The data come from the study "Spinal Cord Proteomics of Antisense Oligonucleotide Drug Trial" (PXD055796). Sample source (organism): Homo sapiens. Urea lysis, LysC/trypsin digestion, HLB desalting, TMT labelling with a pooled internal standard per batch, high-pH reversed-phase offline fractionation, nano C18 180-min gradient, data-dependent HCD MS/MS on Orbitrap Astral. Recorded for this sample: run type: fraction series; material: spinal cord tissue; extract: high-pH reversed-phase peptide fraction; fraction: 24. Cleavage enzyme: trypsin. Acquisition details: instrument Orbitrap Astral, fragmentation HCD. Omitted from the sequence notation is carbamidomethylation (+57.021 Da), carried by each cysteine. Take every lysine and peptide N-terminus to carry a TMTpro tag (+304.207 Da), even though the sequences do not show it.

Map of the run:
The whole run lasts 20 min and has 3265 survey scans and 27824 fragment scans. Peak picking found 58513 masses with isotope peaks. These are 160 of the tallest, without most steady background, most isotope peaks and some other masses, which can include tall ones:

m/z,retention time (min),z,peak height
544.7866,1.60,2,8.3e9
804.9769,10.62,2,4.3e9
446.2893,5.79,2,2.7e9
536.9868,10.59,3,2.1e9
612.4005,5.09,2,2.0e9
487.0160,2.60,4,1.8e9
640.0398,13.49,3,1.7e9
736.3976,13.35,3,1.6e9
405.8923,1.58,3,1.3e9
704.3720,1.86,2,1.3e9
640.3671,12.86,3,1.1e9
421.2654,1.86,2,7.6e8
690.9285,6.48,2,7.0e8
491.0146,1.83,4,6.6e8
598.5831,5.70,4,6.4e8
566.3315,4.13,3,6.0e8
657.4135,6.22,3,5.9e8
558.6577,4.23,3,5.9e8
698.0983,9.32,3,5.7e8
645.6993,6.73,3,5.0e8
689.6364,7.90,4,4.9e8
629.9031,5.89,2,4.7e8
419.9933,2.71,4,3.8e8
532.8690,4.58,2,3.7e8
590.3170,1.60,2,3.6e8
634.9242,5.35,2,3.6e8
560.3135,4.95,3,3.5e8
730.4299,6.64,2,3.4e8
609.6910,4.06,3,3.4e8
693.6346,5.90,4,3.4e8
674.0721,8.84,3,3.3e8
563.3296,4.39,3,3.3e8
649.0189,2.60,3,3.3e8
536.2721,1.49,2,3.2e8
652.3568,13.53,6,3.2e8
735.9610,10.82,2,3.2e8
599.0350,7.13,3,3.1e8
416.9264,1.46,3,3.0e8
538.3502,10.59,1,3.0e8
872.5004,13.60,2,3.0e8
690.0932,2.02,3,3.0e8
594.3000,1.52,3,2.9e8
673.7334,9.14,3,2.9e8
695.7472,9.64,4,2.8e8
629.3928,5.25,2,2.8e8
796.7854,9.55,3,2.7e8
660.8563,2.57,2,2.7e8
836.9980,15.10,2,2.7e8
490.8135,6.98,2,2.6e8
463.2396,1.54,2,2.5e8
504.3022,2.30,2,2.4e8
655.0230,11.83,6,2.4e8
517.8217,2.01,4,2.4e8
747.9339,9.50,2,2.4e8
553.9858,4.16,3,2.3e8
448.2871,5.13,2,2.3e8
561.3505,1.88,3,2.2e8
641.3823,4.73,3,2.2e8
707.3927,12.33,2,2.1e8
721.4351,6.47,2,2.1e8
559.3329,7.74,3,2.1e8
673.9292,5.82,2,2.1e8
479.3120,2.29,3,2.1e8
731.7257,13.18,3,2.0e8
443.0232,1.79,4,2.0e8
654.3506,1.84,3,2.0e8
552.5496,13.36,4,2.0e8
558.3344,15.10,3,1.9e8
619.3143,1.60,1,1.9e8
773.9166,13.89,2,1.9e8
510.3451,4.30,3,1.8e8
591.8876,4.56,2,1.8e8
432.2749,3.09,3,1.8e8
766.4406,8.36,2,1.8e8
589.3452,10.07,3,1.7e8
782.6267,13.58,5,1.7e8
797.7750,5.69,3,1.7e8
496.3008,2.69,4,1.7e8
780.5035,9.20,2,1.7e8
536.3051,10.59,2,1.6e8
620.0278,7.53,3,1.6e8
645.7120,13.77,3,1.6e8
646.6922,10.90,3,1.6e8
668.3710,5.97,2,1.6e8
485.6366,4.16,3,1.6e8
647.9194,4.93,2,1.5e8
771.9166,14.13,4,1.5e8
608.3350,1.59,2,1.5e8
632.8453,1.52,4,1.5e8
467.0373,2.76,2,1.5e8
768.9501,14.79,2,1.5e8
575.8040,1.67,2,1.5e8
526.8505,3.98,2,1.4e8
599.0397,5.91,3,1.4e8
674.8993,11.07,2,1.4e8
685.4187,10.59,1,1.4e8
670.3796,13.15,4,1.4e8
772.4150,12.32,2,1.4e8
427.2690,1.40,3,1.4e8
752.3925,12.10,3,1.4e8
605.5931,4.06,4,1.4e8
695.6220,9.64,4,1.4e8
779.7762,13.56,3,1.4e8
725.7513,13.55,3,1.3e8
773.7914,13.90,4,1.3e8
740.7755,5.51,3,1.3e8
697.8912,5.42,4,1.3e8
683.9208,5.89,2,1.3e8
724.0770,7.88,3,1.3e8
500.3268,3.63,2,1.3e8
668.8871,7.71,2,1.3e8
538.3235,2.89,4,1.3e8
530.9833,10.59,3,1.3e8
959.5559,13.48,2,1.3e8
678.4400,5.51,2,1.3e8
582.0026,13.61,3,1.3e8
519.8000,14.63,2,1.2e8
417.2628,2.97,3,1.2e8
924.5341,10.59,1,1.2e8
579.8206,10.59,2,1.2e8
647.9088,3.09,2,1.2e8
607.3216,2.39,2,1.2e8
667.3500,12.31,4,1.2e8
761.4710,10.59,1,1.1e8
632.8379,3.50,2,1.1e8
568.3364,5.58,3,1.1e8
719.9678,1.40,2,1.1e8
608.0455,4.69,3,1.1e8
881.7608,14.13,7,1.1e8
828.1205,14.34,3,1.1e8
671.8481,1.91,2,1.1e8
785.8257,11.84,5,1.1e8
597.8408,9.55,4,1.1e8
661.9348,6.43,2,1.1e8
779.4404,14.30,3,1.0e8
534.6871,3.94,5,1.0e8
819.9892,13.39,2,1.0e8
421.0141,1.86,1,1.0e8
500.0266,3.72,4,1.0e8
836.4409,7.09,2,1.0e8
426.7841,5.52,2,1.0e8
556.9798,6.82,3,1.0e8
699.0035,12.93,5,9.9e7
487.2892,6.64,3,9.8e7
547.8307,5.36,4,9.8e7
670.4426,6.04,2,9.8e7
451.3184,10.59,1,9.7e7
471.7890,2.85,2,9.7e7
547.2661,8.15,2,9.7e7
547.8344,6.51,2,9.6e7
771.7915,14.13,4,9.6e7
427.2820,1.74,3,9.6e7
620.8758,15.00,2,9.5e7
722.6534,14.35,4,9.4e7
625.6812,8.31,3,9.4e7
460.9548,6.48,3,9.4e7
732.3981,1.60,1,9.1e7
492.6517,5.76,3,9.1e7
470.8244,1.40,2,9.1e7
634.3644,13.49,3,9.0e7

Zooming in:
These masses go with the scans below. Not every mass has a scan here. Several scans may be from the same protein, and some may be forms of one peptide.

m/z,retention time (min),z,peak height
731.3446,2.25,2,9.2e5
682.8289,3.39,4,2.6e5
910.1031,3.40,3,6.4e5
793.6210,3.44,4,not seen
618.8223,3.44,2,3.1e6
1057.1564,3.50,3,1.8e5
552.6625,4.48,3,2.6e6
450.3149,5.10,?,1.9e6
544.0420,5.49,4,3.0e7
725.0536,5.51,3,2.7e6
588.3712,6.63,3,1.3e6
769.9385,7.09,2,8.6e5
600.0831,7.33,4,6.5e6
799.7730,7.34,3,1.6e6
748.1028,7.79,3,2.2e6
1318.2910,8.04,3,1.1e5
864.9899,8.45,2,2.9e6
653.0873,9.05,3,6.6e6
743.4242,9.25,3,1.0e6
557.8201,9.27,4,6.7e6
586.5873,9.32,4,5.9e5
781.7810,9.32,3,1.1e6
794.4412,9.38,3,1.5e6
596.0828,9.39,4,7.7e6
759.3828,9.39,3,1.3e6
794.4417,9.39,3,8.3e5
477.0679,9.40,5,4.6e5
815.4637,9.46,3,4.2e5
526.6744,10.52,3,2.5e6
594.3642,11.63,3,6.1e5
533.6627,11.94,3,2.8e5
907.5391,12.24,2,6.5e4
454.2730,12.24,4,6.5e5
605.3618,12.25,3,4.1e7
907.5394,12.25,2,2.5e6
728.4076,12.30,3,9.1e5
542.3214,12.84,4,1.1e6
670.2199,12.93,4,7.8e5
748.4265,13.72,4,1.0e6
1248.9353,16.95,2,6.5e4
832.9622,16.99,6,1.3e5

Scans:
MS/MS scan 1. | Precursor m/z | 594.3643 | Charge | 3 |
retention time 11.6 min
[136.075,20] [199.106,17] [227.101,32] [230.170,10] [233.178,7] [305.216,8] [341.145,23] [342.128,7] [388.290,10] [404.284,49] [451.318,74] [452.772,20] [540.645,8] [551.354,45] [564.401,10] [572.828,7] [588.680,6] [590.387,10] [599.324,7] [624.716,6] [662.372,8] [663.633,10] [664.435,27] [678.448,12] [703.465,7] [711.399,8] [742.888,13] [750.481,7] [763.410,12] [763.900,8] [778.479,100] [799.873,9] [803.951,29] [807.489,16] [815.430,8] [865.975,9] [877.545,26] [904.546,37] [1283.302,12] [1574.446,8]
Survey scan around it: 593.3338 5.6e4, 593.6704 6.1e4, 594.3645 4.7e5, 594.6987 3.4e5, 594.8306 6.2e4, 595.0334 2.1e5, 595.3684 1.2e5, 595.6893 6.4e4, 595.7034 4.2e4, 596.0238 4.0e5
Interpreted peaks:
451.32,y1 +K
564.40,y2 +L
678.45,y3 +N
807.49,y4 +E
904.55,y5 +P
452.77,y5²⁺
404.28,b1 +V
551.35,b2 +F
664.44,b3 +L
778.48,b4 +N
877.55,b5 +V
750.48,a4
588.68,prec-NH3³⁺
199.11,internal PE-CO
227.10,internal PE
341.15,internal PEN
305.22,whole tag
Peptide call: VFLNVPENLK
Chance of being right: 99%
From: Microtubule-associated protein 1B (MAP1B, P46821)

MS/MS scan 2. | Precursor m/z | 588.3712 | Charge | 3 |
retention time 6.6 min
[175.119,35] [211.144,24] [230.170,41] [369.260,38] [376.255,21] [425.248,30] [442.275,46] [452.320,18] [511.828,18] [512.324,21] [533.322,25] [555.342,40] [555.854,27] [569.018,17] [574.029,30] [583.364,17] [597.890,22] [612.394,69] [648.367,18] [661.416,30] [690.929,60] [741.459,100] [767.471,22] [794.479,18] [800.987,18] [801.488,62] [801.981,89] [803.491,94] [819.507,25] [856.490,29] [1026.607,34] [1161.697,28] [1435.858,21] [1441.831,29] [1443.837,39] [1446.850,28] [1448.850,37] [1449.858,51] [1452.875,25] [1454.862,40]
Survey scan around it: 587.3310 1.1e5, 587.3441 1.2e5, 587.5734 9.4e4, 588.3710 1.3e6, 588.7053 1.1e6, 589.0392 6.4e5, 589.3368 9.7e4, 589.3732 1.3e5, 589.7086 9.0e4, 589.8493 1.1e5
Interpreted peaks:
175.12,y1 +R
442.28,y4 +PIG
741.46,y7 +SLV
856.49,y8 +D
369.26,b1²⁺ +K
511.83,b4²⁺ +AVD
555.34,b5²⁺ +S
661.42,b7²⁺ +LV
425.25,y4-NH3
Peptide call: KAVDSLVPIGR
Chance of being right: 99%
From: ATP synthase F(1) complex subunit alpha, mitochondrial (ATP5F1A, P25705)

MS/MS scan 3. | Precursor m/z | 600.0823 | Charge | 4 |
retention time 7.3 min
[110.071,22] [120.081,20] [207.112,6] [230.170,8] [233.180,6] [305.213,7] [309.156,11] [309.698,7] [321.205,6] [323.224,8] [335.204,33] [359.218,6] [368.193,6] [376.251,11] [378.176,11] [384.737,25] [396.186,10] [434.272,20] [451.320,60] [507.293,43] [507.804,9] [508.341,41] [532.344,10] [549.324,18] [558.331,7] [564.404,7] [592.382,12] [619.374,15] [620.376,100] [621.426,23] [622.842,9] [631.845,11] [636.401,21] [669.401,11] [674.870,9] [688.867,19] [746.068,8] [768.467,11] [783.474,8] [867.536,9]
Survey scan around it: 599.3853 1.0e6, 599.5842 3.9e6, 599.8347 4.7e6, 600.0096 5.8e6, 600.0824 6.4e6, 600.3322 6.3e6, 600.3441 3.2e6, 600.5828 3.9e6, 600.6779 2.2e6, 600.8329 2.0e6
Interpreted peaks:
451.32,y1 +K
564.40,y2 +L
621.43,y3 +G
532.34,b2 +NL
669.40,b3 +H
335.20,b3²⁺
768.47,b4 +V
384.74,b4²⁺
867.54,b5 +V
434.27,b5²⁺
507.80,b6²⁺ +F
558.33,b7²⁺ +T
631.85,b8²⁺ +M[Oxidation]
688.87,b9²⁺ +N
549.32,b7-H2O²⁺
622.84,b8-H2O²⁺
110.07,Imm-H
120.08,Imm-F
305.21,whole tag
Peptide call: NLHVVFTM[Oxidation]NPSSEGLK
Chance of being right: 99%
From: Cytoplasmic dynein 1 heavy chain 1 (DYNC1H1, Q14204)

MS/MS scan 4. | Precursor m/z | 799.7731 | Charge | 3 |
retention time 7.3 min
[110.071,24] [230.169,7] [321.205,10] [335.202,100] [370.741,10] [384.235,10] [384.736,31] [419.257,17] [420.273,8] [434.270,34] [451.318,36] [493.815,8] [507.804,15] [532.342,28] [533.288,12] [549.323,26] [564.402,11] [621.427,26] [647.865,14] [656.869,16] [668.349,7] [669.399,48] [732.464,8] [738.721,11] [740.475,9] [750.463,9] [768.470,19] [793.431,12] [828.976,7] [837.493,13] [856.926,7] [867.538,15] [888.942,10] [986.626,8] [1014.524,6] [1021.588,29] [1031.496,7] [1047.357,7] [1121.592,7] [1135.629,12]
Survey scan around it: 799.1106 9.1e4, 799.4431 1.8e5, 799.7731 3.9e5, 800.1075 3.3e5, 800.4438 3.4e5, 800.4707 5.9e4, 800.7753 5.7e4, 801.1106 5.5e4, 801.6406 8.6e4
Same neutral mass as scan 3, in a different charge state and at about the same time. The peaks in common include scan 3's b4, b4²⁺, b5, b5²⁺, b6²⁺, y1, y2 and y3.
Interpreted peaks:
451.32,y1 +K
564.40,y2 +L
621.43,y3 +G
750.46,y4 +E
837.49,y5 +S
1021.59,y7 +PS
1135.63,y8 +N
419.26,b1 +N
532.34,b2 +L
669.40,b3 +H
335.20,b3²⁺
768.47,b4 +V
384.74,b4²⁺
867.54,b5 +V
434.27,b5²⁺
507.80,b6²⁺ +F
888.94,b13²⁺
732.46,y4-H2O
549.32,b7-H2O²⁺
740.48,a4
110.07,Imm-H
Peptide call: NLHVVFTM[Oxidation]NPSSEGLK
Chance of being right: 99%
From: Cytoplasmic dynein 1 heavy chain 1 (DYNC1H1, Q14204)

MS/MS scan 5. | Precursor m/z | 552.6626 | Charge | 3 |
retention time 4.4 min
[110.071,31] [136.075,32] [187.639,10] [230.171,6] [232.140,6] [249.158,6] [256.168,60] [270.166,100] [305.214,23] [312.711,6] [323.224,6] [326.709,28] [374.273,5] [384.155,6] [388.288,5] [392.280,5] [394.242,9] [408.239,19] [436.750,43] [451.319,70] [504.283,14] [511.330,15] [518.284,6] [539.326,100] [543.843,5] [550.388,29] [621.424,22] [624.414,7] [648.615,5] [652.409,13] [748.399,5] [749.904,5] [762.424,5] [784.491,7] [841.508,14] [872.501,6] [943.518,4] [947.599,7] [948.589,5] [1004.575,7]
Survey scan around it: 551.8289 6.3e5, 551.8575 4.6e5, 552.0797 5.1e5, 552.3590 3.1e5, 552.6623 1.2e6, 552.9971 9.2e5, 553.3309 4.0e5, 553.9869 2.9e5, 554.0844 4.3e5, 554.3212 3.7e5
Interpreted peaks:
451.32,y1 +K
550.39,y2 +V
621.42,y3 +A
784.49,y4 +Y
841.51,y5 +G
1004.58,y6 +Y
539.33,b2 +PH
270.17,b2²⁺
652.41,b3 +I
326.71,b3²⁺
408.24,b4²⁺ +Y
872.50,b5 +G
436.75,b5²⁺
518.28,b6²⁺ +Y
374.27,a1
511.33,a2
624.41,a3
384.16,internal YGY
110.07,Imm-H
136.08,Imm-Y
305.21,whole tag
Peptide call: PHIYGYAVK
Chance of being right: 99%
From: Thiol S-methyltransferase TMT1A (TMT1A, Q9H8H3)

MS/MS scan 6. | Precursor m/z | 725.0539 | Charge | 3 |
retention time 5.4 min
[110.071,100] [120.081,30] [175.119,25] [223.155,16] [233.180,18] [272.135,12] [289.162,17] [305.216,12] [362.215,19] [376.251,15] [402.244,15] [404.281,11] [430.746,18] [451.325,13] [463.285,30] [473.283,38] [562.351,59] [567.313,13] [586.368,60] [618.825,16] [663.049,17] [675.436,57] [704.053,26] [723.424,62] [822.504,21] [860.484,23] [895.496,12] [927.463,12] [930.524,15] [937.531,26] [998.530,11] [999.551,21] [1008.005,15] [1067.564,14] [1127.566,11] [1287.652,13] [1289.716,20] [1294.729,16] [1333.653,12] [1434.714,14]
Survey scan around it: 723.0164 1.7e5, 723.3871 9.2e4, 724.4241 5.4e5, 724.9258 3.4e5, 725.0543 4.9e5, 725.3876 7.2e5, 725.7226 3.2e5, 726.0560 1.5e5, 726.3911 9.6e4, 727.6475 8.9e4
Interpreted peaks:
175.12,y1 +R
289.16,y2 +N
402.24,y3 +L
473.28,y4 +A
586.37,y5 +L
723.42,y6 +H
362.22,y6²⁺
860.48,y7 +H
430.75,y7²⁺
376.25,b1 +A
463.29,b2 +S
562.35,b3 +V
675.44,b4 +L
822.50,b5 +F
937.53,b6 +D
272.14,y2-NH3
1287.65,y11-CH4SO
1333.65,y11-H2O
1434.71,y12-CH4SO
110.07,Imm-H
120.08,Imm-F
305.22,whole tag
Peptide call: ASVLFDTM[Oxidation]QHHLALNR
Chance of being right: 99%
From: Microtubule-associated protein 1B (MAP1B, P46821)

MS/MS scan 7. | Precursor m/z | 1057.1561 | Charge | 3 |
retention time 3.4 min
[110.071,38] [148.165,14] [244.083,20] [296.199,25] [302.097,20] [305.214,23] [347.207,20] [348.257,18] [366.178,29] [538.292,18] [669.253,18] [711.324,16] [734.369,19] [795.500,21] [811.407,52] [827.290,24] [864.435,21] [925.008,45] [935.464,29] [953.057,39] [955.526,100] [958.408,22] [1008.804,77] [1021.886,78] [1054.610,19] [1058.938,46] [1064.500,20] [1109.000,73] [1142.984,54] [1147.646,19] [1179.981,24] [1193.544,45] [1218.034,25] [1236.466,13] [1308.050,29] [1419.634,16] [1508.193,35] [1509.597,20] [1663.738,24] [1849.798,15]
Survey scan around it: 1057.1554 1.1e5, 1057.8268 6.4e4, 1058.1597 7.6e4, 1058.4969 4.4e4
Interpreted peaks:
795.50,y5
955.53,y6 +C
1054.61,y7 +V
811.41,y12²⁺
1218.03,y19²⁺
864.44,b5
935.46,b6 +A
1064.50,b7 +E
1193.54,b8 +E
1419.63,b10 +PE
1663.74,b12 +ED
1849.80,b14 +GE
296.20,y3-H2O²⁺
1109.00,y17-H2O²⁺
348.26,a1
366.18,internal EHV
110.07,Imm-H
305.21,whole tag
Peptide call: AETEEAEEPEEDGEEHVCVSASK
Chance of being right: 99%
From: Microtubule-associated protein 1B (MAP1B, P46821)

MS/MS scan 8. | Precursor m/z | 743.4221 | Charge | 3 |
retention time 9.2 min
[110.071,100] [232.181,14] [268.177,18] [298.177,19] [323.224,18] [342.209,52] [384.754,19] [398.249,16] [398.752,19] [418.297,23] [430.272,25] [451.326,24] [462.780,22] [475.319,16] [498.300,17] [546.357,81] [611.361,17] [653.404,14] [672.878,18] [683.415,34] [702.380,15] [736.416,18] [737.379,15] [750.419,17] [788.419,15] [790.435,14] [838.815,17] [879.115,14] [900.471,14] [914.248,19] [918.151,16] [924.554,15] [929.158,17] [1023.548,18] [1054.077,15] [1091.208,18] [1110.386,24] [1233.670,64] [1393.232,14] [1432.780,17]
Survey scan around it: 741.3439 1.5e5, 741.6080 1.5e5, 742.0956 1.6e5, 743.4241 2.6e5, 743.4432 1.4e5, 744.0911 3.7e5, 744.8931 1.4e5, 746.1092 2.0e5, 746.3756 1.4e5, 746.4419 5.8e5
Interpreted peaks:
750.42,y6
1023.55,y8 +SW
1233.67,y10 +PL
1432.78,y12 +QA
418.30,b1 +L
546.36,b2 +Q
683.42,b3 +H
342.21,b3²⁺
398.75,b4²⁺ +I
924.55,b5 +Q
462.78,b5²⁺
498.30,b6²⁺ +A
298.18,internal PLS
110.07,Imm-H
Peptide call: LQHIQAPLSWELVRPH
Chance of being right: 99%
From: Thiol S-methyltransferase TMT1A (TMT1A, Q9H8H3)

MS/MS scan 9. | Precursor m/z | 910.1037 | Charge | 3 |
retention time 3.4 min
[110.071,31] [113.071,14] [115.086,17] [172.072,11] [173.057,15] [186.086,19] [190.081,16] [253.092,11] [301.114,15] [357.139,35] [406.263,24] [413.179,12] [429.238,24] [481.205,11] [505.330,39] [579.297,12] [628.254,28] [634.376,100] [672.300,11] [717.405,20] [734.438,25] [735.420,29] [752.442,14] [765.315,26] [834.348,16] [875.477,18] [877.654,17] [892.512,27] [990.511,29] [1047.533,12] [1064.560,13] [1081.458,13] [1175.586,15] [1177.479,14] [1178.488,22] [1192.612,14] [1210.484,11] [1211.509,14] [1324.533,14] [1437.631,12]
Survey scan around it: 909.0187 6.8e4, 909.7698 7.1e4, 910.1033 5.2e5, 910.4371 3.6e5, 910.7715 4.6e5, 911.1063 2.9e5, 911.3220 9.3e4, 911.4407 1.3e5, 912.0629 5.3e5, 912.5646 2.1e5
Interpreted peaks:
628.25,y5
765.32,y6 +H
1081.46,y9 +TSQ
1210.48,y10 +E
1324.53,y11 +N
1437.63,y12 +I
406.26,b1 +T
505.33,b2 +V
634.38,b3 +E
735.42,b4 +T
892.51,b5 +R[Deamidated]
1064.56,b7 +DG
1192.61,b8 +Q
717.41,b4-H2O
875.48,b5-NH3
990.51,b6-NH3
1047.53,b7-NH3
1175.59,b8-NH3
173.06,internal DG
186.09,internal GQ
253.09,internal HD
301.11,internal DGQ
481.21,internal HDDL
110.07,Imm-H
Peptide call: TVETR[Deamidated]DGQVINETSQHHDDLE
Chance of being right: 90%
From: Vimentin (VIM, P08670)

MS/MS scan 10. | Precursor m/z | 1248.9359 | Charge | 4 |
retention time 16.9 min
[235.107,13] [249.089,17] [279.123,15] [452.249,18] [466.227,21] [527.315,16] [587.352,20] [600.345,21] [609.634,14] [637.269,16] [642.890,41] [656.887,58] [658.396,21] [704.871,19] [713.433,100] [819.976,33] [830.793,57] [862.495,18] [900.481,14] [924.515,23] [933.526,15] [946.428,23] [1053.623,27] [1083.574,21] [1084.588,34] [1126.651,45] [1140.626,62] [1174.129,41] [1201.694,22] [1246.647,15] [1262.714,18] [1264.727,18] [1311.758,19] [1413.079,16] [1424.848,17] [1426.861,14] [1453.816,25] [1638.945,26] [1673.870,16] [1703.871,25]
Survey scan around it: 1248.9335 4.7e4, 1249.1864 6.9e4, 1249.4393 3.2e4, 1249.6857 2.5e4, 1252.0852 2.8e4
Interpreted peaks:
862.50,y5
933.53,y6 +A
600.35,b5²⁺
656.89,b6²⁺ +I
713.43,b7²⁺ +L
1083.57,b14²⁺
Peptide call: DKAEFILPN[Deamidated]GQEVDLPISYLTSVSSLIVWHPANPAEK picked at isotope +1
Chance of being right: 55%
From: Microtubule-associated protein 1B (MAP1B, P46821), if the peptide is right

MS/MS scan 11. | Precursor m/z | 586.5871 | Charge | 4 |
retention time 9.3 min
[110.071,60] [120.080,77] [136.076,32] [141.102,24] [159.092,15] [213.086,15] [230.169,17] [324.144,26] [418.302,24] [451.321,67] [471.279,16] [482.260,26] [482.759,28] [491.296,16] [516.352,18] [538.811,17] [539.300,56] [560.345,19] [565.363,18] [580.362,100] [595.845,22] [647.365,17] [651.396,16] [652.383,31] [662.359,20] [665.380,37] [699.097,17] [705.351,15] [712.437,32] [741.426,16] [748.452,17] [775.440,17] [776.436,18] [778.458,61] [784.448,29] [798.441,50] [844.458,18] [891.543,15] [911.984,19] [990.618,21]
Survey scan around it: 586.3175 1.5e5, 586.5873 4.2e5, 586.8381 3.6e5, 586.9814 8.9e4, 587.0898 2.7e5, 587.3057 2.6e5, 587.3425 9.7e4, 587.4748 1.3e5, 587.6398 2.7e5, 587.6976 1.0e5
Interpreted peaks:
451.32,y1 +K
580.36,y2 +E
651.40,y3 +A
748.45,y4 +P
665.38,b4
778.46,b5 +L
891.54,b6 +I
990.62,b7 +V
741.43,b11²⁺
798.44,b12²⁺ +N
560.35,b3-H2O
647.37,b4-H2O
324.14,internal WH
110.07,Imm-H
159.09,Imm-W
Peptide call: SVSSLIVWHPANPAEK
Chance of being right: 99%
From: Microtubule-associated protein 1B (MAP1B, P46821)

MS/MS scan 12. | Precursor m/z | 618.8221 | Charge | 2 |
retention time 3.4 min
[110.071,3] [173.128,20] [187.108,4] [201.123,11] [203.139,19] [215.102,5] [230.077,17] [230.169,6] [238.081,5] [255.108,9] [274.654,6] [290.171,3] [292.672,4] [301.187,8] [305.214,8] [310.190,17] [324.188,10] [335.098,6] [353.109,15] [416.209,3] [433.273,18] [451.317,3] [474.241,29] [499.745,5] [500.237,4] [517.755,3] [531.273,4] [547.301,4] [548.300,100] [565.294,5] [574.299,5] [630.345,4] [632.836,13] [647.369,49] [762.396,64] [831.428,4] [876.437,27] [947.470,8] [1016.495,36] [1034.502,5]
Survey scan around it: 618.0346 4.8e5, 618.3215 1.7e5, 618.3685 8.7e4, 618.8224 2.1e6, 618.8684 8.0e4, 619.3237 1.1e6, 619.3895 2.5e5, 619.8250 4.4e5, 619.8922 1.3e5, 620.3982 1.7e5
Interpreted peaks:
203.14,y2 +LA
290.17,y3 +S
433.27,b1 +Q
548.30,b2 +D
647.37,b3 +V
762.40,b4 +D
876.44,b5 +N
947.47,b6 +A
1034.50,b7 +S
531.27,b2-NH3
630.35,b3-NH3
1016.50,b7-H2O
173.13,internal SL-CO
187.11,internal DV-CO
201.12,internal SL
215.10,internal DV
230.08,internal DN
305.21,whole tag
Peptide call: QDVDNASLA
Chance of being right: 99%
From: Vimentin (VIM, P08670)

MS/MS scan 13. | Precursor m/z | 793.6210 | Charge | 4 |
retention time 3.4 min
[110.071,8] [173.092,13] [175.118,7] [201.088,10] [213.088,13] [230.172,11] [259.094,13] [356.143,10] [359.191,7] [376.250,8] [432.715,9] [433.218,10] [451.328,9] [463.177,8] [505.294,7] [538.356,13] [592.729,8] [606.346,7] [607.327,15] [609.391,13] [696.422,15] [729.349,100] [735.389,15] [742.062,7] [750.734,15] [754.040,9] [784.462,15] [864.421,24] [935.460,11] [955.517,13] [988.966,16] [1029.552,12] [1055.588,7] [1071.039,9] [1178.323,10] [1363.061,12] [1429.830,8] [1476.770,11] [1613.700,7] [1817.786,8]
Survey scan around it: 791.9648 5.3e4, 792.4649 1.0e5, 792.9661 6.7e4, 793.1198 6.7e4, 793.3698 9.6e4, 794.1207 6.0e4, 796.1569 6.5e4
Interpreted peaks:
451.33,y1 +K
538.36,y2 +S
609.39,y3 +A
696.42,y4 +S
955.52,y6 +CV
988.97,y15²⁺
376.25,b1 +A
505.29,b2 +E
606.35,b3 +T
735.39,b4 +E
864.42,b5 +E
935.46,b6 +A
356.14,internal EEP
110.07,Imm-H
Peptide call: AETEEAEEPEEDGEEHVCVSASK picked at isotope +2
Chance of being right: 99%
From: Microtubule-associated protein 1B (MAP1B, P46821)

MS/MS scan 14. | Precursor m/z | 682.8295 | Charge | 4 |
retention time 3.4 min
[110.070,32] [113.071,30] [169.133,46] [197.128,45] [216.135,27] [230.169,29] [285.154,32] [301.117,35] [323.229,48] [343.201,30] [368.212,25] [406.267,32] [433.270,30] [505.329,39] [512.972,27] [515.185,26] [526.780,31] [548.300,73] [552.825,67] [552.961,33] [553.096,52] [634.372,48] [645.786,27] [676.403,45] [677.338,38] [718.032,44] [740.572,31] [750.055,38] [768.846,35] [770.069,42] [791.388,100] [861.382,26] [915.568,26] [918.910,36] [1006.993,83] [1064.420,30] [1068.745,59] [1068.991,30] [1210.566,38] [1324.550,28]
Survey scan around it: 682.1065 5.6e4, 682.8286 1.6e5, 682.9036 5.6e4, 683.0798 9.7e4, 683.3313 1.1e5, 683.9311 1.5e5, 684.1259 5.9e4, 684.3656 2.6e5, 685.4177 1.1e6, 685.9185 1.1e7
Interpreted peaks:
1324.55,y11
768.85,y13²⁺ +VI
406.27,b1 +T
505.33,b2 +V
634.37,b3 +E
1064.42,y9-NH3
110.07,Imm-H
Peptide call: TVETRDGQ[Deamidated]VINETSQHHDDLE
Chance of being right: 20%
Next best: TVETRDGQVIN[Deamidated]ETSQHHDDLE, probability 10%; TVETRDGQVINETSQHHDDLE picked at isotope +1, probability 5%
From: Vimentin (VIM, P08670), if the peptide is right

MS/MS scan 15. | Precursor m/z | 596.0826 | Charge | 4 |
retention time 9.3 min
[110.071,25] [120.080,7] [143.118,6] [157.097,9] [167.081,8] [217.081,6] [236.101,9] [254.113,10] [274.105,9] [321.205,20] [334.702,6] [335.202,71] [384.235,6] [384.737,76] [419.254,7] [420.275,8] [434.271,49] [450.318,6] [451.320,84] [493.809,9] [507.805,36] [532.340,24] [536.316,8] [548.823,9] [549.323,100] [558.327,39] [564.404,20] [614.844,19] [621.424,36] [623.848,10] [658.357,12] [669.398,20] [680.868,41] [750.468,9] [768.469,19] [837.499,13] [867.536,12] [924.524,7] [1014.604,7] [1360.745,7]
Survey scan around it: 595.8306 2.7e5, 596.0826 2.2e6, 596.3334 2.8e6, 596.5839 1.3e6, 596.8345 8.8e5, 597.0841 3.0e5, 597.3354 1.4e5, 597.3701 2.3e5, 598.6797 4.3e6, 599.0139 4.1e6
Against scan 4, this peptide measures about 16.00 Da lighter. Recurring here: that scan's b5, b5²⁺, b6²⁺, y1, y2, y3, y4 and y5.
Interpreted peaks:
451.32,y1 +K
564.40,y2 +L
621.42,y3 +G
750.47,y4 +E
837.50,y5 +S
924.52,y6 +S
419.25,b1 +N
532.34,b2 +L
669.40,b3 +H
335.20,b3²⁺
768.47,b4 +V
384.74,b4²⁺
867.54,b5 +V
434.27,b5²⁺
1014.60,b6 +F
507.81,b6²⁺
558.33,b7²⁺ +T
623.85,b8²⁺ +M
1360.75,b9 +N
680.87,b9²⁺
549.32,b7-H2O²⁺
614.84,b8-H2O²⁺
217.08,internal SE
274.11,internal SEG
110.07,Imm-H
120.08,Imm-F
Peptide call: NLHVVFTMNPSSEGLK
Chance of being right: 99%
From: Cytoplasmic dynein 1 heavy chain 1 (DYNC1H1, Q14204)

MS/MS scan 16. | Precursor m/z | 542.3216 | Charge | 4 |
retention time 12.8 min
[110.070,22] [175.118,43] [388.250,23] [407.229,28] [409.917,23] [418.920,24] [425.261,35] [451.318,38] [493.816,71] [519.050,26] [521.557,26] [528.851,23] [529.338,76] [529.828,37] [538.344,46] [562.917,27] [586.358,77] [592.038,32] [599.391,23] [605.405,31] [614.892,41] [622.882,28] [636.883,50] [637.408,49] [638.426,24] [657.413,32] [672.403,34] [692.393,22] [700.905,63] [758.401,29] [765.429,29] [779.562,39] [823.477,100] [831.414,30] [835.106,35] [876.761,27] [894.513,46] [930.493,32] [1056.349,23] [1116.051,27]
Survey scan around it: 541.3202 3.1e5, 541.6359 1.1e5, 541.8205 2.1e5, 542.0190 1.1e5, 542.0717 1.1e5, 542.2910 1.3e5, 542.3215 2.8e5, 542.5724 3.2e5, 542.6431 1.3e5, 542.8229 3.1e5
Interpreted peaks:
175.12,y1 +R
425.26,y3 +LH
538.34,y4 +L
637.41,y5 +V
823.48,y7 +GE
894.51,y8 +A
493.82,b6²⁺
529.34,b7²⁺ +A
586.36,b8²⁺ +N
636.88,b9²⁺ +T
672.40,b10²⁺ +A
700.91,b11²⁺ +G
765.43,b12²⁺ +E
692.39,b11-NH3²⁺
110.07,Imm-H
Peptide call: RDLIALANTAGEVLLHR
Chance of being right: 99%
From: Anaphase-promoting complex subunit 4 (ANAPC4, Q9UJX5)

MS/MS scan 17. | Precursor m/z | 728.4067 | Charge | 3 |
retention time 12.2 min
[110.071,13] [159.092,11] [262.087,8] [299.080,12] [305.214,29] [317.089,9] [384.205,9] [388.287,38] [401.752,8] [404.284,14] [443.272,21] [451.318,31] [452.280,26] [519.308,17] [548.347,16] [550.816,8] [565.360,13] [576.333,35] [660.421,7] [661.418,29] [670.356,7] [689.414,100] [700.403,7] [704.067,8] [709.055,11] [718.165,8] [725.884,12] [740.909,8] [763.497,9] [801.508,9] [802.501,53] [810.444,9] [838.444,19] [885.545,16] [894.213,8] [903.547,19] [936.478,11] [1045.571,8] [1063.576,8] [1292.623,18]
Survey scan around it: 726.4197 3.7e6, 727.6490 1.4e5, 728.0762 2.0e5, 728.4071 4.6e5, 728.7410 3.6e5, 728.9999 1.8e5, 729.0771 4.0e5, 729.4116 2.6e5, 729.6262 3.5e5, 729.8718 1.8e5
Interpreted peaks:
451.32,y1 +K
548.35,y2 +N[Ammonia-loss]
661.42,y3 +I
404.28,b1 +V
519.31,b2 +D
576.33,b3 +G
689.41,b4 +L
802.50,b5 +L
903.55,b6 +T
1063.58,b7 +C
885.55,b6-H2O
1045.57,b7-H2O
1292.62,b9-H2O
262.09,internal TC
305.21,whole tag
Peptide call: VDGLLTCCSVLIN[Ammonia-loss]K
Chance of being right: 30%
From: N(G),N(G)-dimethylarginine dimethylaminohydrolase 1 (DDAH1, O94760), if the peptide is right

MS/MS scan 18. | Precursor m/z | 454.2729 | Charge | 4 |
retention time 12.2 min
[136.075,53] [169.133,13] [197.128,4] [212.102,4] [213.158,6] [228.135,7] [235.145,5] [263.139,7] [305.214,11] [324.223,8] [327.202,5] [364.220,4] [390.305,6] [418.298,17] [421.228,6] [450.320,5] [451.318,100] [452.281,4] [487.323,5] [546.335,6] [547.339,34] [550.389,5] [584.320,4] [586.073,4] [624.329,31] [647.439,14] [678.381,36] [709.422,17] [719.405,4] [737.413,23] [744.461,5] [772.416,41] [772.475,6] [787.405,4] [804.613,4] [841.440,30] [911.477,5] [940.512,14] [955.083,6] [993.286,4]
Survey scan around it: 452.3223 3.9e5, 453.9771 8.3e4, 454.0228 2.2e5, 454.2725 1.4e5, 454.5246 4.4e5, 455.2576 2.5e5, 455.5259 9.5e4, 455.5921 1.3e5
Interpreted peaks:
451.32,y1 +K
550.39,y2 +V
647.44,y3 +P
324.22,y3²⁺
487.32,y6²⁺ +VLN
418.30,b1 +L
547.34,b2 +E
678.38,b3 +M
841.44,b4 +Y
940.51,b5 +V
744.46,y4-NH3
390.31,a1
169.13,internal PV-CO
197.13,internal PV
212.10,internal NP
213.16,internal VL
228.14,internal LN
235.15,internal YV-CO
263.14,internal YV
327.20,internal VLN
136.08,Imm-Y
305.21,whole tag
Peptide call: LEMYVLNPVK
Chance of being right: 99%
From: Microtubule-associated protein 1B (MAP1B, P46821)

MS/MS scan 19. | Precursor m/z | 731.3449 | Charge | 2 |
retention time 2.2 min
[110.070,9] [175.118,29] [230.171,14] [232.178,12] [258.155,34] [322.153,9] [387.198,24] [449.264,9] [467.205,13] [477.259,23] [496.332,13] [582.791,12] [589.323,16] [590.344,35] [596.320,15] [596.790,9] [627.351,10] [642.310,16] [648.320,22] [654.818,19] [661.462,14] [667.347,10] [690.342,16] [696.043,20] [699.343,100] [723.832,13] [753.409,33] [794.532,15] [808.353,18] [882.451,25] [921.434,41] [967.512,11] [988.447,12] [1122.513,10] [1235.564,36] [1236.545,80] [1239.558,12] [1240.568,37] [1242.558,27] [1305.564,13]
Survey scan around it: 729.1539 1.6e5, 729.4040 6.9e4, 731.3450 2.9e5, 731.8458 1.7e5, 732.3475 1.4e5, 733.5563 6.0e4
Interpreted peaks:
175.12,y1 +R
322.15,y2 +M[Oxidation]
477.26,b2 +GD
590.34,b3 +L
753.41,b4 +Y
882.45,b5 +E
258.16,y2-CH4SO
387.20,y3-CH4SO
921.43,y7-CH4SO
449.26,a2
699.34,prec-CH4SO²⁺
Peptide call: GDLYEEEM[Oxidation]R
Chance of being right: 99%
From: Vimentin (VIM, P08670)

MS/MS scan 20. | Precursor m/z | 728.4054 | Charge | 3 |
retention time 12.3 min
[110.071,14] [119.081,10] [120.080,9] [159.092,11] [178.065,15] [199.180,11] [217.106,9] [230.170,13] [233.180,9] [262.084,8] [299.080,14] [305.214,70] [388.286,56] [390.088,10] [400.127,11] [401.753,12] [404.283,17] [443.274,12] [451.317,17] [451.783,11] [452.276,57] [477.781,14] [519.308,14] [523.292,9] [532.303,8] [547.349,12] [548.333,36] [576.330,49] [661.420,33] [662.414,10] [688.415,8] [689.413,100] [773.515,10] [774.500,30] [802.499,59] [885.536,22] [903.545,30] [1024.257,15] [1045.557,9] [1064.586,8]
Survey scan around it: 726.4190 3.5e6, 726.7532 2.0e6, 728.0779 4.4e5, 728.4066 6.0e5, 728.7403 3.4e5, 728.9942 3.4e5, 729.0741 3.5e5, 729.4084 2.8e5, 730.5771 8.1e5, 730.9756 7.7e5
Interpreted peaks:
451.32,y1 +K
548.33,y2 +N[Ammonia-loss]
661.42,y3 +I
774.50,y4 +L
404.28,b1 +V
519.31,b2 +D
576.33,b3 +G
689.41,b4 +L
802.50,b5 +L
903.55,b6 +T
885.54,b6-H2O
1045.56,b7-H2O
262.08,internal TC
305.21,whole tag
Peptide call: VDGLLTCCSVLIN[Ammonia-loss]K
Chance of being right: 75%
From: N(G),N(G)-dimethylarginine dimethylaminohydrolase 1 (DDAH1, O94760), if the peptide is right

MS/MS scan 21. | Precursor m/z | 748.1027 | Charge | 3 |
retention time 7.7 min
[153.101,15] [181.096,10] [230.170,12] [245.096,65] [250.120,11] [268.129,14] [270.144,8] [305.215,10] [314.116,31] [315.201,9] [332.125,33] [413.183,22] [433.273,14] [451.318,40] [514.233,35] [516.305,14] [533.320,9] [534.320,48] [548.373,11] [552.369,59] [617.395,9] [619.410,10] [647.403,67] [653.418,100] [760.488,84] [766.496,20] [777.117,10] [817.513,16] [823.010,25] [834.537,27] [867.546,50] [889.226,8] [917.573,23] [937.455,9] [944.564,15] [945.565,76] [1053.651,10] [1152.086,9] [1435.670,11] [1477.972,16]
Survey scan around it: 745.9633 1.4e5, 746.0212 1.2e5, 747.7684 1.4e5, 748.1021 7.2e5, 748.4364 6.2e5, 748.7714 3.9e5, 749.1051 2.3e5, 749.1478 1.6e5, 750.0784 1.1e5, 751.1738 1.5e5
Interpreted peaks:
451.32,y1 +K
552.37,y2 +T
653.42,y3 +T
766.50,y4 +I
867.55,y5 +T
1053.65,y7 +SV
433.27,b1 +Q
534.32,b2 +T
647.40,b3 +I
760.49,b4 +I
817.51,b5 +G
945.57,b6 +Q
516.31,b2-H2O
619.41,a3
917.57,a6
245.10,internal PM[Oxidation]
314.12,internal PM[Oxidation]S-H2O
332.13,internal PM[Oxidation]S
305.22,whole tag
Peptide call: QTIIGQPM[Oxidation]SVTITTK
Chance of being right: 99%
From: Tripartite motif-containing protein 2 (TRIM2, Q9C040)

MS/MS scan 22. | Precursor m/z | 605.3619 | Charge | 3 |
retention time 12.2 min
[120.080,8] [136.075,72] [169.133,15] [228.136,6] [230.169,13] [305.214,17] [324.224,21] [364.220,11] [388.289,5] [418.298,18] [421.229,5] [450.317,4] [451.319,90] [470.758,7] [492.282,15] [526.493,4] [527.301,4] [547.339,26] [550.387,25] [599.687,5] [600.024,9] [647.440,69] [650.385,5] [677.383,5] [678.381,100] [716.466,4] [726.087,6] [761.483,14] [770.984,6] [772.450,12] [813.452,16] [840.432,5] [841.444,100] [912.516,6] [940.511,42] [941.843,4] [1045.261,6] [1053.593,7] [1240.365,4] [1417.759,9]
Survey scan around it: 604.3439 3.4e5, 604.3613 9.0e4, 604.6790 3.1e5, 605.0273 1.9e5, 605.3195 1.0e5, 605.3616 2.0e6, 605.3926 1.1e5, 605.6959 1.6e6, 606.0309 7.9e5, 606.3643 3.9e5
Same neutral mass as scan 18, at another charge and at about the same time. Recurring here: scan 18's b2, b3, b4, b5, y1, y2, y3 and y3²⁺.
Interpreted peaks:
451.32,y1 +K
550.39,y2 +V
647.44,y3 +P
324.22,y3²⁺
761.48,y4 +N
418.30,b1 +L
547.34,b2 +E
678.38,b3 +M
841.44,b4 +Y
940.51,b5 +V
1053.59,b6 +L
650.39,a3
813.45,a4
912.52,a5
599.69,prec-NH3³⁺
228.14,internal LN
136.08,Imm-Y
305.21,whole tag
600.02,prec-NH3³⁺ isotope
Peptide call: LEMYVLNPVK
Chance of being right: 99%
From: Microtubule-associated protein 1B (MAP1B, P46821)

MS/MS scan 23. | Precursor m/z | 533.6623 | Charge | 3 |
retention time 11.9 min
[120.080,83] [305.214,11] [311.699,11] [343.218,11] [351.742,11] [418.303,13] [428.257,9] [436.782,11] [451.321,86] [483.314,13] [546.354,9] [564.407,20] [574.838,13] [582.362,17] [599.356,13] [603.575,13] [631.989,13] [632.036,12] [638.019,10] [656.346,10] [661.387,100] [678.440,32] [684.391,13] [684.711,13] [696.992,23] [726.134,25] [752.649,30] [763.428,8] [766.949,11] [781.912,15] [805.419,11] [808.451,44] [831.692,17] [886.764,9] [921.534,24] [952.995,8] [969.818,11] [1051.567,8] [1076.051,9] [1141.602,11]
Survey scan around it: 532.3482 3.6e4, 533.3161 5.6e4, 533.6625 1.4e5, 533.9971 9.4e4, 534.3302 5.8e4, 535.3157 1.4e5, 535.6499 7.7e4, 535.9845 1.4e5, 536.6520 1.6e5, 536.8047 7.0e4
Interpreted peaks:
451.32,y1 +K
564.41,y2 +I
678.44,y3 +N
418.30,b1 +L
546.35,b2 +Q
661.39,b3 +D
808.45,b4 +F
921.53,b5 +I
120.08,Imm-F
305.21,whole tag
Peptide call: LQDFINIK
Chance of being right: 99%
From: Microtubule-associated protein 1B (MAP1B, P46821)

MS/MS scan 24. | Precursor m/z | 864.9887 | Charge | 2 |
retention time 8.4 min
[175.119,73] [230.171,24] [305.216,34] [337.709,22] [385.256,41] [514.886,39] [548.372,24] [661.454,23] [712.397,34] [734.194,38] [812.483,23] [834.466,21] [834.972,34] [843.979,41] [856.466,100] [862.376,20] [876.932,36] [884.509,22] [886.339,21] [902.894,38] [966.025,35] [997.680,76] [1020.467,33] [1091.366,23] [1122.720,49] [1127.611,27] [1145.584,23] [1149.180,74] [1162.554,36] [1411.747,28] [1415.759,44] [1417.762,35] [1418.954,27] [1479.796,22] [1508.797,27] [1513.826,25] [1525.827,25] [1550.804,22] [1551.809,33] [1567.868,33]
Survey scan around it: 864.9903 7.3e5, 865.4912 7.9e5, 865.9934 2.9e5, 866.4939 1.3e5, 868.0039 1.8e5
Interpreted peaks:
175.12,y1 +R
385.26,y3 +PI
712.40,b3 +PYF
856.47,prec-NH3²⁺
305.22,whole tag
Peptide call: PYFLEAYRPIR
Chance of being right: 45%
From: Transitional endoplasmic reticulum ATPase (VCP, P55072), if the peptide is right

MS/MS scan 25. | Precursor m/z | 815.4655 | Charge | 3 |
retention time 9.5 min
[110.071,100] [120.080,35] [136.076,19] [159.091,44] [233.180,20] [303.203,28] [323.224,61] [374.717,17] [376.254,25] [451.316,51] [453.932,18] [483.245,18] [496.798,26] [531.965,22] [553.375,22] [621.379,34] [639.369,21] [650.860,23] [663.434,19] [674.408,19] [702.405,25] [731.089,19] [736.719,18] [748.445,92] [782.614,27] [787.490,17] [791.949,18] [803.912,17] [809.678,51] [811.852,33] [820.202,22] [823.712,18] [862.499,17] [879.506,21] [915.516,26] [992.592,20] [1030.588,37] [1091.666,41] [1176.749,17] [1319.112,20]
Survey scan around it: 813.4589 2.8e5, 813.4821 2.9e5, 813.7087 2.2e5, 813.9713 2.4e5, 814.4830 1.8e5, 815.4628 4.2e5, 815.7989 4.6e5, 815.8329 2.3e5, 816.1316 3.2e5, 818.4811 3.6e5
Against scan 11, the neutral mass is about 101.06 Da heavier. Recurring here: scan 11's y1 and y4. Moved by the same mass, divided by the ion's charge: that scan's b5 to 879.51 (b6 here), b6 to 992.59 (b7 here), b7 to 1091.67 (b8 here), b11²⁺ to 791.95 (b12²⁺ here).
Interpreted peaks:
451.32,y1 +K
748.45,y4 +PAE
862.50,y5 +N
1030.59,y7 +PA
879.51,b6
992.59,b7 +I
1091.67,b8 +V
791.95,b12²⁺
915.52,y6-H2O
110.07,Imm-H
159.09,Imm-W
Peptide call: TSVSSLIVWHPANPAEK
Chance of being right: 85%
From: Microtubule-associated protein 1B (MAP1B, P46821)

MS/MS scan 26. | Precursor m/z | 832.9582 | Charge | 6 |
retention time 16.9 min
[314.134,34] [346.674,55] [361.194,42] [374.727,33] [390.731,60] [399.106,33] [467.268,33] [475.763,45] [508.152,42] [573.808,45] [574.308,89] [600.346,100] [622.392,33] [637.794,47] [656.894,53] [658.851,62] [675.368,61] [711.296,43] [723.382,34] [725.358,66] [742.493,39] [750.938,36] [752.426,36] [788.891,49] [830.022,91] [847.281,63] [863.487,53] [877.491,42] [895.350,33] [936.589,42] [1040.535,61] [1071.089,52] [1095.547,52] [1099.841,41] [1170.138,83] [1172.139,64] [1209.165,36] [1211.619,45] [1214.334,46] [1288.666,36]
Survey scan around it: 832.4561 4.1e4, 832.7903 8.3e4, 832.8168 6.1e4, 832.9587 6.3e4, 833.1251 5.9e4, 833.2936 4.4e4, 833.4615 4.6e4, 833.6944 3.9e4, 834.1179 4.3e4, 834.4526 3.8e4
Interpreted peaks:
374.73,y4²⁺
467.27,y6²⁺ +AN
600.35,b5²⁺
656.89,b6²⁺ +I
Peptide call: DKAEFILPN[Deamidated]GQEVDLPISYLTSVSSLIVWHPANPAEK picked at isotope +1
Chance of being right: 30%
Next best: DKAEFILPNGQEVDLPISYLTSVSSLIVWHPAN[Deamidated]PAEK picked at isotope +1, probability 25%
From: Microtubule-associated protein 1B (MAP1B, P46821), if the peptide is right

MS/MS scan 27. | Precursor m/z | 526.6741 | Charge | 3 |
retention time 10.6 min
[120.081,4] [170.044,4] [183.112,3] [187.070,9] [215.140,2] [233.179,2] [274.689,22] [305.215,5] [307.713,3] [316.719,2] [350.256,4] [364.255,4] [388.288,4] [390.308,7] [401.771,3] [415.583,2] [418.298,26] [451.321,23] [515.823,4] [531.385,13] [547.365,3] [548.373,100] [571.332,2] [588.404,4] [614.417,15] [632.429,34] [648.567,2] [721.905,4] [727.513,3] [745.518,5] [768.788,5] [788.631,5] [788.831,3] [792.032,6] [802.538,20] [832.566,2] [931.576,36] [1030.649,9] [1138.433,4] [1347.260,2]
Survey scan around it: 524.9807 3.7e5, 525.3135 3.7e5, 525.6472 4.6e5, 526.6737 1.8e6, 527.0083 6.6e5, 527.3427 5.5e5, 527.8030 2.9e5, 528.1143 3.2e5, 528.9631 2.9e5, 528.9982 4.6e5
Interpreted peaks:
451.32,y1 +K
548.37,y2 +P
274.69,y2²⁺
418.30,b1 +I
531.39,b2 +L
632.43,b3 +T
745.52,b4 +L
802.54,b5 +G
931.58,b6 +E
1030.65,b7 +V
614.42,b3-H2O
727.51,b4-H2O
390.31,a1
187.07,internal GE
215.14,internal LT
305.22,whole tag
Peptide call: ILTLGEVPK
Chance of being right: 99%
From: Exportin-7 (XPO7, Q9UIA9)

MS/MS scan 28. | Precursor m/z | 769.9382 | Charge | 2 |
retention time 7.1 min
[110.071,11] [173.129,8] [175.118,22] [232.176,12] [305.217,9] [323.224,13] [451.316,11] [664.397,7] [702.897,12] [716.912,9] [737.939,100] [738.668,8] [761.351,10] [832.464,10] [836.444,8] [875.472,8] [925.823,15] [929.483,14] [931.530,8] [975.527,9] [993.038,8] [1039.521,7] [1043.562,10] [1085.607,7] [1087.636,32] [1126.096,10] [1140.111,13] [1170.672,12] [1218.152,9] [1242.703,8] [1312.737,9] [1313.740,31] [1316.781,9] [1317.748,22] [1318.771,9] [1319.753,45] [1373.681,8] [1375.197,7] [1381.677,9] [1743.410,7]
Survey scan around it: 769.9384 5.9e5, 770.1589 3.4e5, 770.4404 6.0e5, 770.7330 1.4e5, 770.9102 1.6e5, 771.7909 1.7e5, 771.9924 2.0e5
Interpreted peaks:
175.12,y1 +R
875.47,y8
1087.64,y10 +VL
664.40,b3 +M[Oxidation]VL
1039.52,b7
975.53,b7-CH4SO
737.94,prec-CH4SO²⁺
Peptide call: M[Oxidation]VLSGCAIIVR
Chance of being right: 90%
From: Staphylococcal nuclease domain-containing protein 1 (SND1, Q7KZF4)

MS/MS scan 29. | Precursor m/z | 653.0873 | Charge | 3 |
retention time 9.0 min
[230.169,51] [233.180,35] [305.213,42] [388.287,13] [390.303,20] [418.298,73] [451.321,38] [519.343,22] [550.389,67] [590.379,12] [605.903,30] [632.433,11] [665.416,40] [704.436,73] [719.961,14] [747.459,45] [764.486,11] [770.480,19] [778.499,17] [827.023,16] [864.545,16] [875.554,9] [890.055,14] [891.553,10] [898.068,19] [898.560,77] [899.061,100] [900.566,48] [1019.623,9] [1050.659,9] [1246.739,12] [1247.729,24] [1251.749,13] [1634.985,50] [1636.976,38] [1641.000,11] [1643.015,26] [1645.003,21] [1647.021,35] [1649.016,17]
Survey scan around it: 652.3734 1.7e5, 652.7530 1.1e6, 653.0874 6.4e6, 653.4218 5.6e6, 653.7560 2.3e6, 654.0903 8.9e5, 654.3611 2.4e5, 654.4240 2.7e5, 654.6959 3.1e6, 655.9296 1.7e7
Interpreted peaks:
451.32,y1 +K
550.39,y2 +V
665.42,y3 +D
778.50,y4 +L
605.90,y5²⁺ +K
719.96,y7²⁺ +LD
770.48,y8²⁺ +T
418.30,b1 +L
519.34,b2 +T
632.43,b3 +L
747.46,b4 +D
590.38,b5²⁺ +K
704.44,b7²⁺ +LD
390.30,a1
305.21,whole tag
Peptide call: LTLDKLDVK
Chance of being right: 99%
From: Phosphoglycerate kinase 1 (PGK1, P00558)

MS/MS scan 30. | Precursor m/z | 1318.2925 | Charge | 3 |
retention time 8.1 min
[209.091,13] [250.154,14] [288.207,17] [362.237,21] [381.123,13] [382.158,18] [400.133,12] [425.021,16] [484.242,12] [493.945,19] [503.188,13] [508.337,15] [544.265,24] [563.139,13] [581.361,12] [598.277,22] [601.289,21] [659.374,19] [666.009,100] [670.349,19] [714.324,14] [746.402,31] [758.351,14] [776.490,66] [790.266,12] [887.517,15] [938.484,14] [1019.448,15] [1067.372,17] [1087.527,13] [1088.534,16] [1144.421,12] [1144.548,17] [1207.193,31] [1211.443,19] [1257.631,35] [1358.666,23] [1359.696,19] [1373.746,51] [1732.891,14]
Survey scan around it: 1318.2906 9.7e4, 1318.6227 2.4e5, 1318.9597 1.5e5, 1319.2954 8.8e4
Interpreted peaks:
776.49,y4
1373.75,y9
362.24,b1 +G
659.37,b4 +PAE
746.40,b5 +S
1087.53,b8 +PDE
1144.55,b9 +G
1257.63,b10 +I
887.52,y5-H2O
598.28,internal PEELE
1088.53,b8 isotope
Peptide call: GPAESPDEGITTTEGEGECEQTPEELEPVEK
Chance of being right: 90%
From: Microtubule-associated protein 1B (MAP1B, P46821)

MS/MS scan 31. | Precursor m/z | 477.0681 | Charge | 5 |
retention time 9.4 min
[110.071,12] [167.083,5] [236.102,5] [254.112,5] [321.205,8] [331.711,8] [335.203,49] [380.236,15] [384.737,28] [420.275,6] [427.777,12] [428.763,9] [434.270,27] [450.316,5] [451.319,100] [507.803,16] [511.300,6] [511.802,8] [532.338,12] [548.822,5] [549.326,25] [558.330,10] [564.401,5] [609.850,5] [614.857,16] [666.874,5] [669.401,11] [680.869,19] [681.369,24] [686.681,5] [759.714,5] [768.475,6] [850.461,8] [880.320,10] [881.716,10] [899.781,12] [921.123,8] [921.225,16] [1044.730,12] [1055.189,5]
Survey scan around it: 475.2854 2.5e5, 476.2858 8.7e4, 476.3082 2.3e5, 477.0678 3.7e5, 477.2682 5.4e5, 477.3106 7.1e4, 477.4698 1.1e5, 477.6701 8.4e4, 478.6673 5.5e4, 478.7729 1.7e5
Same neutral mass as scan 15, at another charge and at about the same time. The peaks in common include scan 15's b4, b4²⁺, b5²⁺, b6²⁺, b7²⁺, b9²⁺, y1 and y2.
Interpreted peaks:
451.32,y1 +K
564.40,y2 +L
511.30,y7²⁺
532.34,b2 +NL
669.40,b3 +H
335.20,b3²⁺
768.48,b4 +V
384.74,b4²⁺
434.27,b5²⁺ +V
507.80,b6²⁺ +F
558.33,b7²⁺ +T
680.87,b9²⁺ +MN
549.33,b7-H2O²⁺
110.07,Imm-H
681.37,b9²⁺ isotope
Peptide call: NLHVVFTMNPSSEGLK
Chance of being right: 99%
From: Cytoplasmic dynein 1 heavy chain 1 (DYNC1H1, Q14204)

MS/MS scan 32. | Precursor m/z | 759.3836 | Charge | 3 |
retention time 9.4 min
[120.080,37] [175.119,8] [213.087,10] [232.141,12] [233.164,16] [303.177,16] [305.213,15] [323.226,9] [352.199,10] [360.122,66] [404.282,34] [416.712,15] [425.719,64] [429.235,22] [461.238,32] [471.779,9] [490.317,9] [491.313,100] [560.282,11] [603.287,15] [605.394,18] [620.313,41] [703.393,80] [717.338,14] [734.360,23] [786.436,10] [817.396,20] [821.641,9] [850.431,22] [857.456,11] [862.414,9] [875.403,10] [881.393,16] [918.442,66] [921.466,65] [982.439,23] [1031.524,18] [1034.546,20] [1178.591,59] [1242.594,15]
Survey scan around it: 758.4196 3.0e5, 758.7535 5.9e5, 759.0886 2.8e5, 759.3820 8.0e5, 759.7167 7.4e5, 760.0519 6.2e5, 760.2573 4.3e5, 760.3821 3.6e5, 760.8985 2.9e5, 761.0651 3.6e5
Interpreted peaks:
175.12,y1 +R
232.14,y2 +G
303.18,y3 +A
620.31,y6 +PGY
734.36,y7 +N
881.39,y8 +M[Oxidation]
982.44,y9 +T
1242.59,y11 +FI
404.28,b1 +V
491.31,b2 +S
703.39,b4 +PD
850.43,b5 +M[Oxidation]
921.47,b6 +A
1034.55,b7 +I
603.29,y6-NH3
717.34,y7-NH3
817.40,y8-CH4SO
918.44,y9-CH4SO
1031.52,y10-CH4SO
1178.59,y11-CH4SO
786.44,b5-CH4SO
213.09,internal PD
360.12,internal PDM[Oxidation]
120.08,Imm-F
305.21,whole tag
Peptide call: VSPDM[Oxidation]AIFITM[Oxidation]NPGYAGR
Chance of being right: 99%
From: Cytoplasmic dynein 1 heavy chain 1 (DYNC1H1, Q14204)

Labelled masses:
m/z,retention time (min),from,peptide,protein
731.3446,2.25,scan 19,GDLYEEEM[Oxidation]R,VIM
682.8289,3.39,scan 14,TVETRDGQ[Deamidated]VINETSQHHDDLE (only a guess),"VIM, if the peptide is right"
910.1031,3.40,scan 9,TVETR[Deamidated]DGQVINETSQHHDDLE,VIM
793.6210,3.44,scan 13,AETEEAEEPEEDGEEHVCVSASK picked at isotope +2,MAP1B
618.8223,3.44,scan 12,QDVDNASLA,VIM
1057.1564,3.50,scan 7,AETEEAEEPEEDGEEHVCVSASK,MAP1B
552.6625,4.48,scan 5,PHIYGYAVK,TMT1A
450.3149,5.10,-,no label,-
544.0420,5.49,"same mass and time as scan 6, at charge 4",ASVLFDTM[Oxidation]QHHLALNR,MAP1B
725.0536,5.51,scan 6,ASVLFDTM[Oxidation]QHHLALNR,MAP1B
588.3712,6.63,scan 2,KAVDSLVPIGR,ATP5F1A
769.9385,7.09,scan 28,M[Oxidation]VLSGCAIIVR,SND1
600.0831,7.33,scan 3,NLHVVFTM[Oxidation]NPSSEGLK,DYNC1H1
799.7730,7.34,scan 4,NLHVVFTM[Oxidation]NPSSEGLK,DYNC1H1
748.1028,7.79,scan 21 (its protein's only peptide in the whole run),QTIIGQPM[Oxidation]SVTITTK,TRIM2 (rests on one peptide)
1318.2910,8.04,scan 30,GPAESPDEGITTTEGEGECEQTPEELEPVEK,MAP1B
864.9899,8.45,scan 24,PYFLEAYRPIR (only a guess),"VCP, if the peptide is right"
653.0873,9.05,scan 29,LTLDKLDVK,PGK1
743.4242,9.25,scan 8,LQHIQAPLSWELVRPH,TMT1A
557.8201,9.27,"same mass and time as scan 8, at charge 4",LQHIQAPLSWELVRPH,TMT1A
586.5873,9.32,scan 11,SVSSLIVWHPANPAEK,MAP1B
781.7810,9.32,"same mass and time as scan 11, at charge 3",SVSSLIVWHPANPAEK,MAP1B
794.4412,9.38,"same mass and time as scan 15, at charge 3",NLHVVFTMNPSSEGLK,DYNC1H1
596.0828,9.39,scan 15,NLHVVFTMNPSSEGLK,DYNC1H1
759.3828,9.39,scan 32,VSPDM[Oxidation]AIFITM[Oxidation]NPGYAGR,DYNC1H1
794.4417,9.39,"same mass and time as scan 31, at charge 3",NLHVVFTMNPSSEGLK,DYNC1H1
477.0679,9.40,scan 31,NLHVVFTMNPSSEGLK,DYNC1H1
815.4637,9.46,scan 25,TSVSSLIVWHPANPAEK,MAP1B
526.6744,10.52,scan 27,ILTLGEVPK,XPO7
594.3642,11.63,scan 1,VFLNVPENLK,MAP1B
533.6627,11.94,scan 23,LQDFINIK,MAP1B
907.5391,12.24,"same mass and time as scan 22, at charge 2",LEMYVLNPVK,MAP1B
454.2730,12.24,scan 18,LEMYVLNPVK,MAP1B
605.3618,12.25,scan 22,LEMYVLNPVK,MAP1B
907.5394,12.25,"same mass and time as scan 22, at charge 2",LEMYVLNPVK,MAP1B
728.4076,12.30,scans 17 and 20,VDGLLTCCSVLIN[Ammonia-loss]K (uncertain),"DDAH1, if the peptide is right"
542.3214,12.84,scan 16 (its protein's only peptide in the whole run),RDLIALANTAGEVLLHR,ANAPC4 (rests on one peptide)
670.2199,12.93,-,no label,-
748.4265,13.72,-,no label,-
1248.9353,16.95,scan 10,DKAEFILPN[Deamidated]GQEVDLPISYLTSVSSLIVWHPANPAEK picked at isotope +1 (uncertain),"MAP1B, if the peptide is right"
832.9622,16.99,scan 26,DKAEFILPN[Deamidated]GQEVDLPISYLTSVSSLIVWHPANPAEK picked at isotope +1 (only a guess),"MAP1B, if the peptide is right"

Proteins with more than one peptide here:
- Scans 1, 6, 7, 11, 13, 18, 22, 23, 25 and 30: 8 peptides of Microtubule-associated protein 1B (MAP1B, P46821). These scans cover residues 206-213, 357-366, 420-429, 467-483, 887-917, 946-968 and 1834-1849 of its 2468 residues. Scans 10 and 26 may belong here too.
- Scans 3, 4, 15, 31 and 32: 2 peptides of Cytoplasmic dynein 1 heavy chain 1 (DYNC1H1, Q14204). These scans cover residues 2008-2025 and 3061-3076 of its 4646 residues.
- Scans 5 and 8: 2 peptides of Thiol S-methyltransferase TMT1A (TMT1A, Q9H8H3). These scans cover residues 222-244 of its 244 residues.
- Scans 9, 12 and 19: 3 peptides of Vimentin (VIM, P08670). These scans cover residues 147-155, 208-216 and 446-466 of its 466 residues. Scan 14 may belong here too.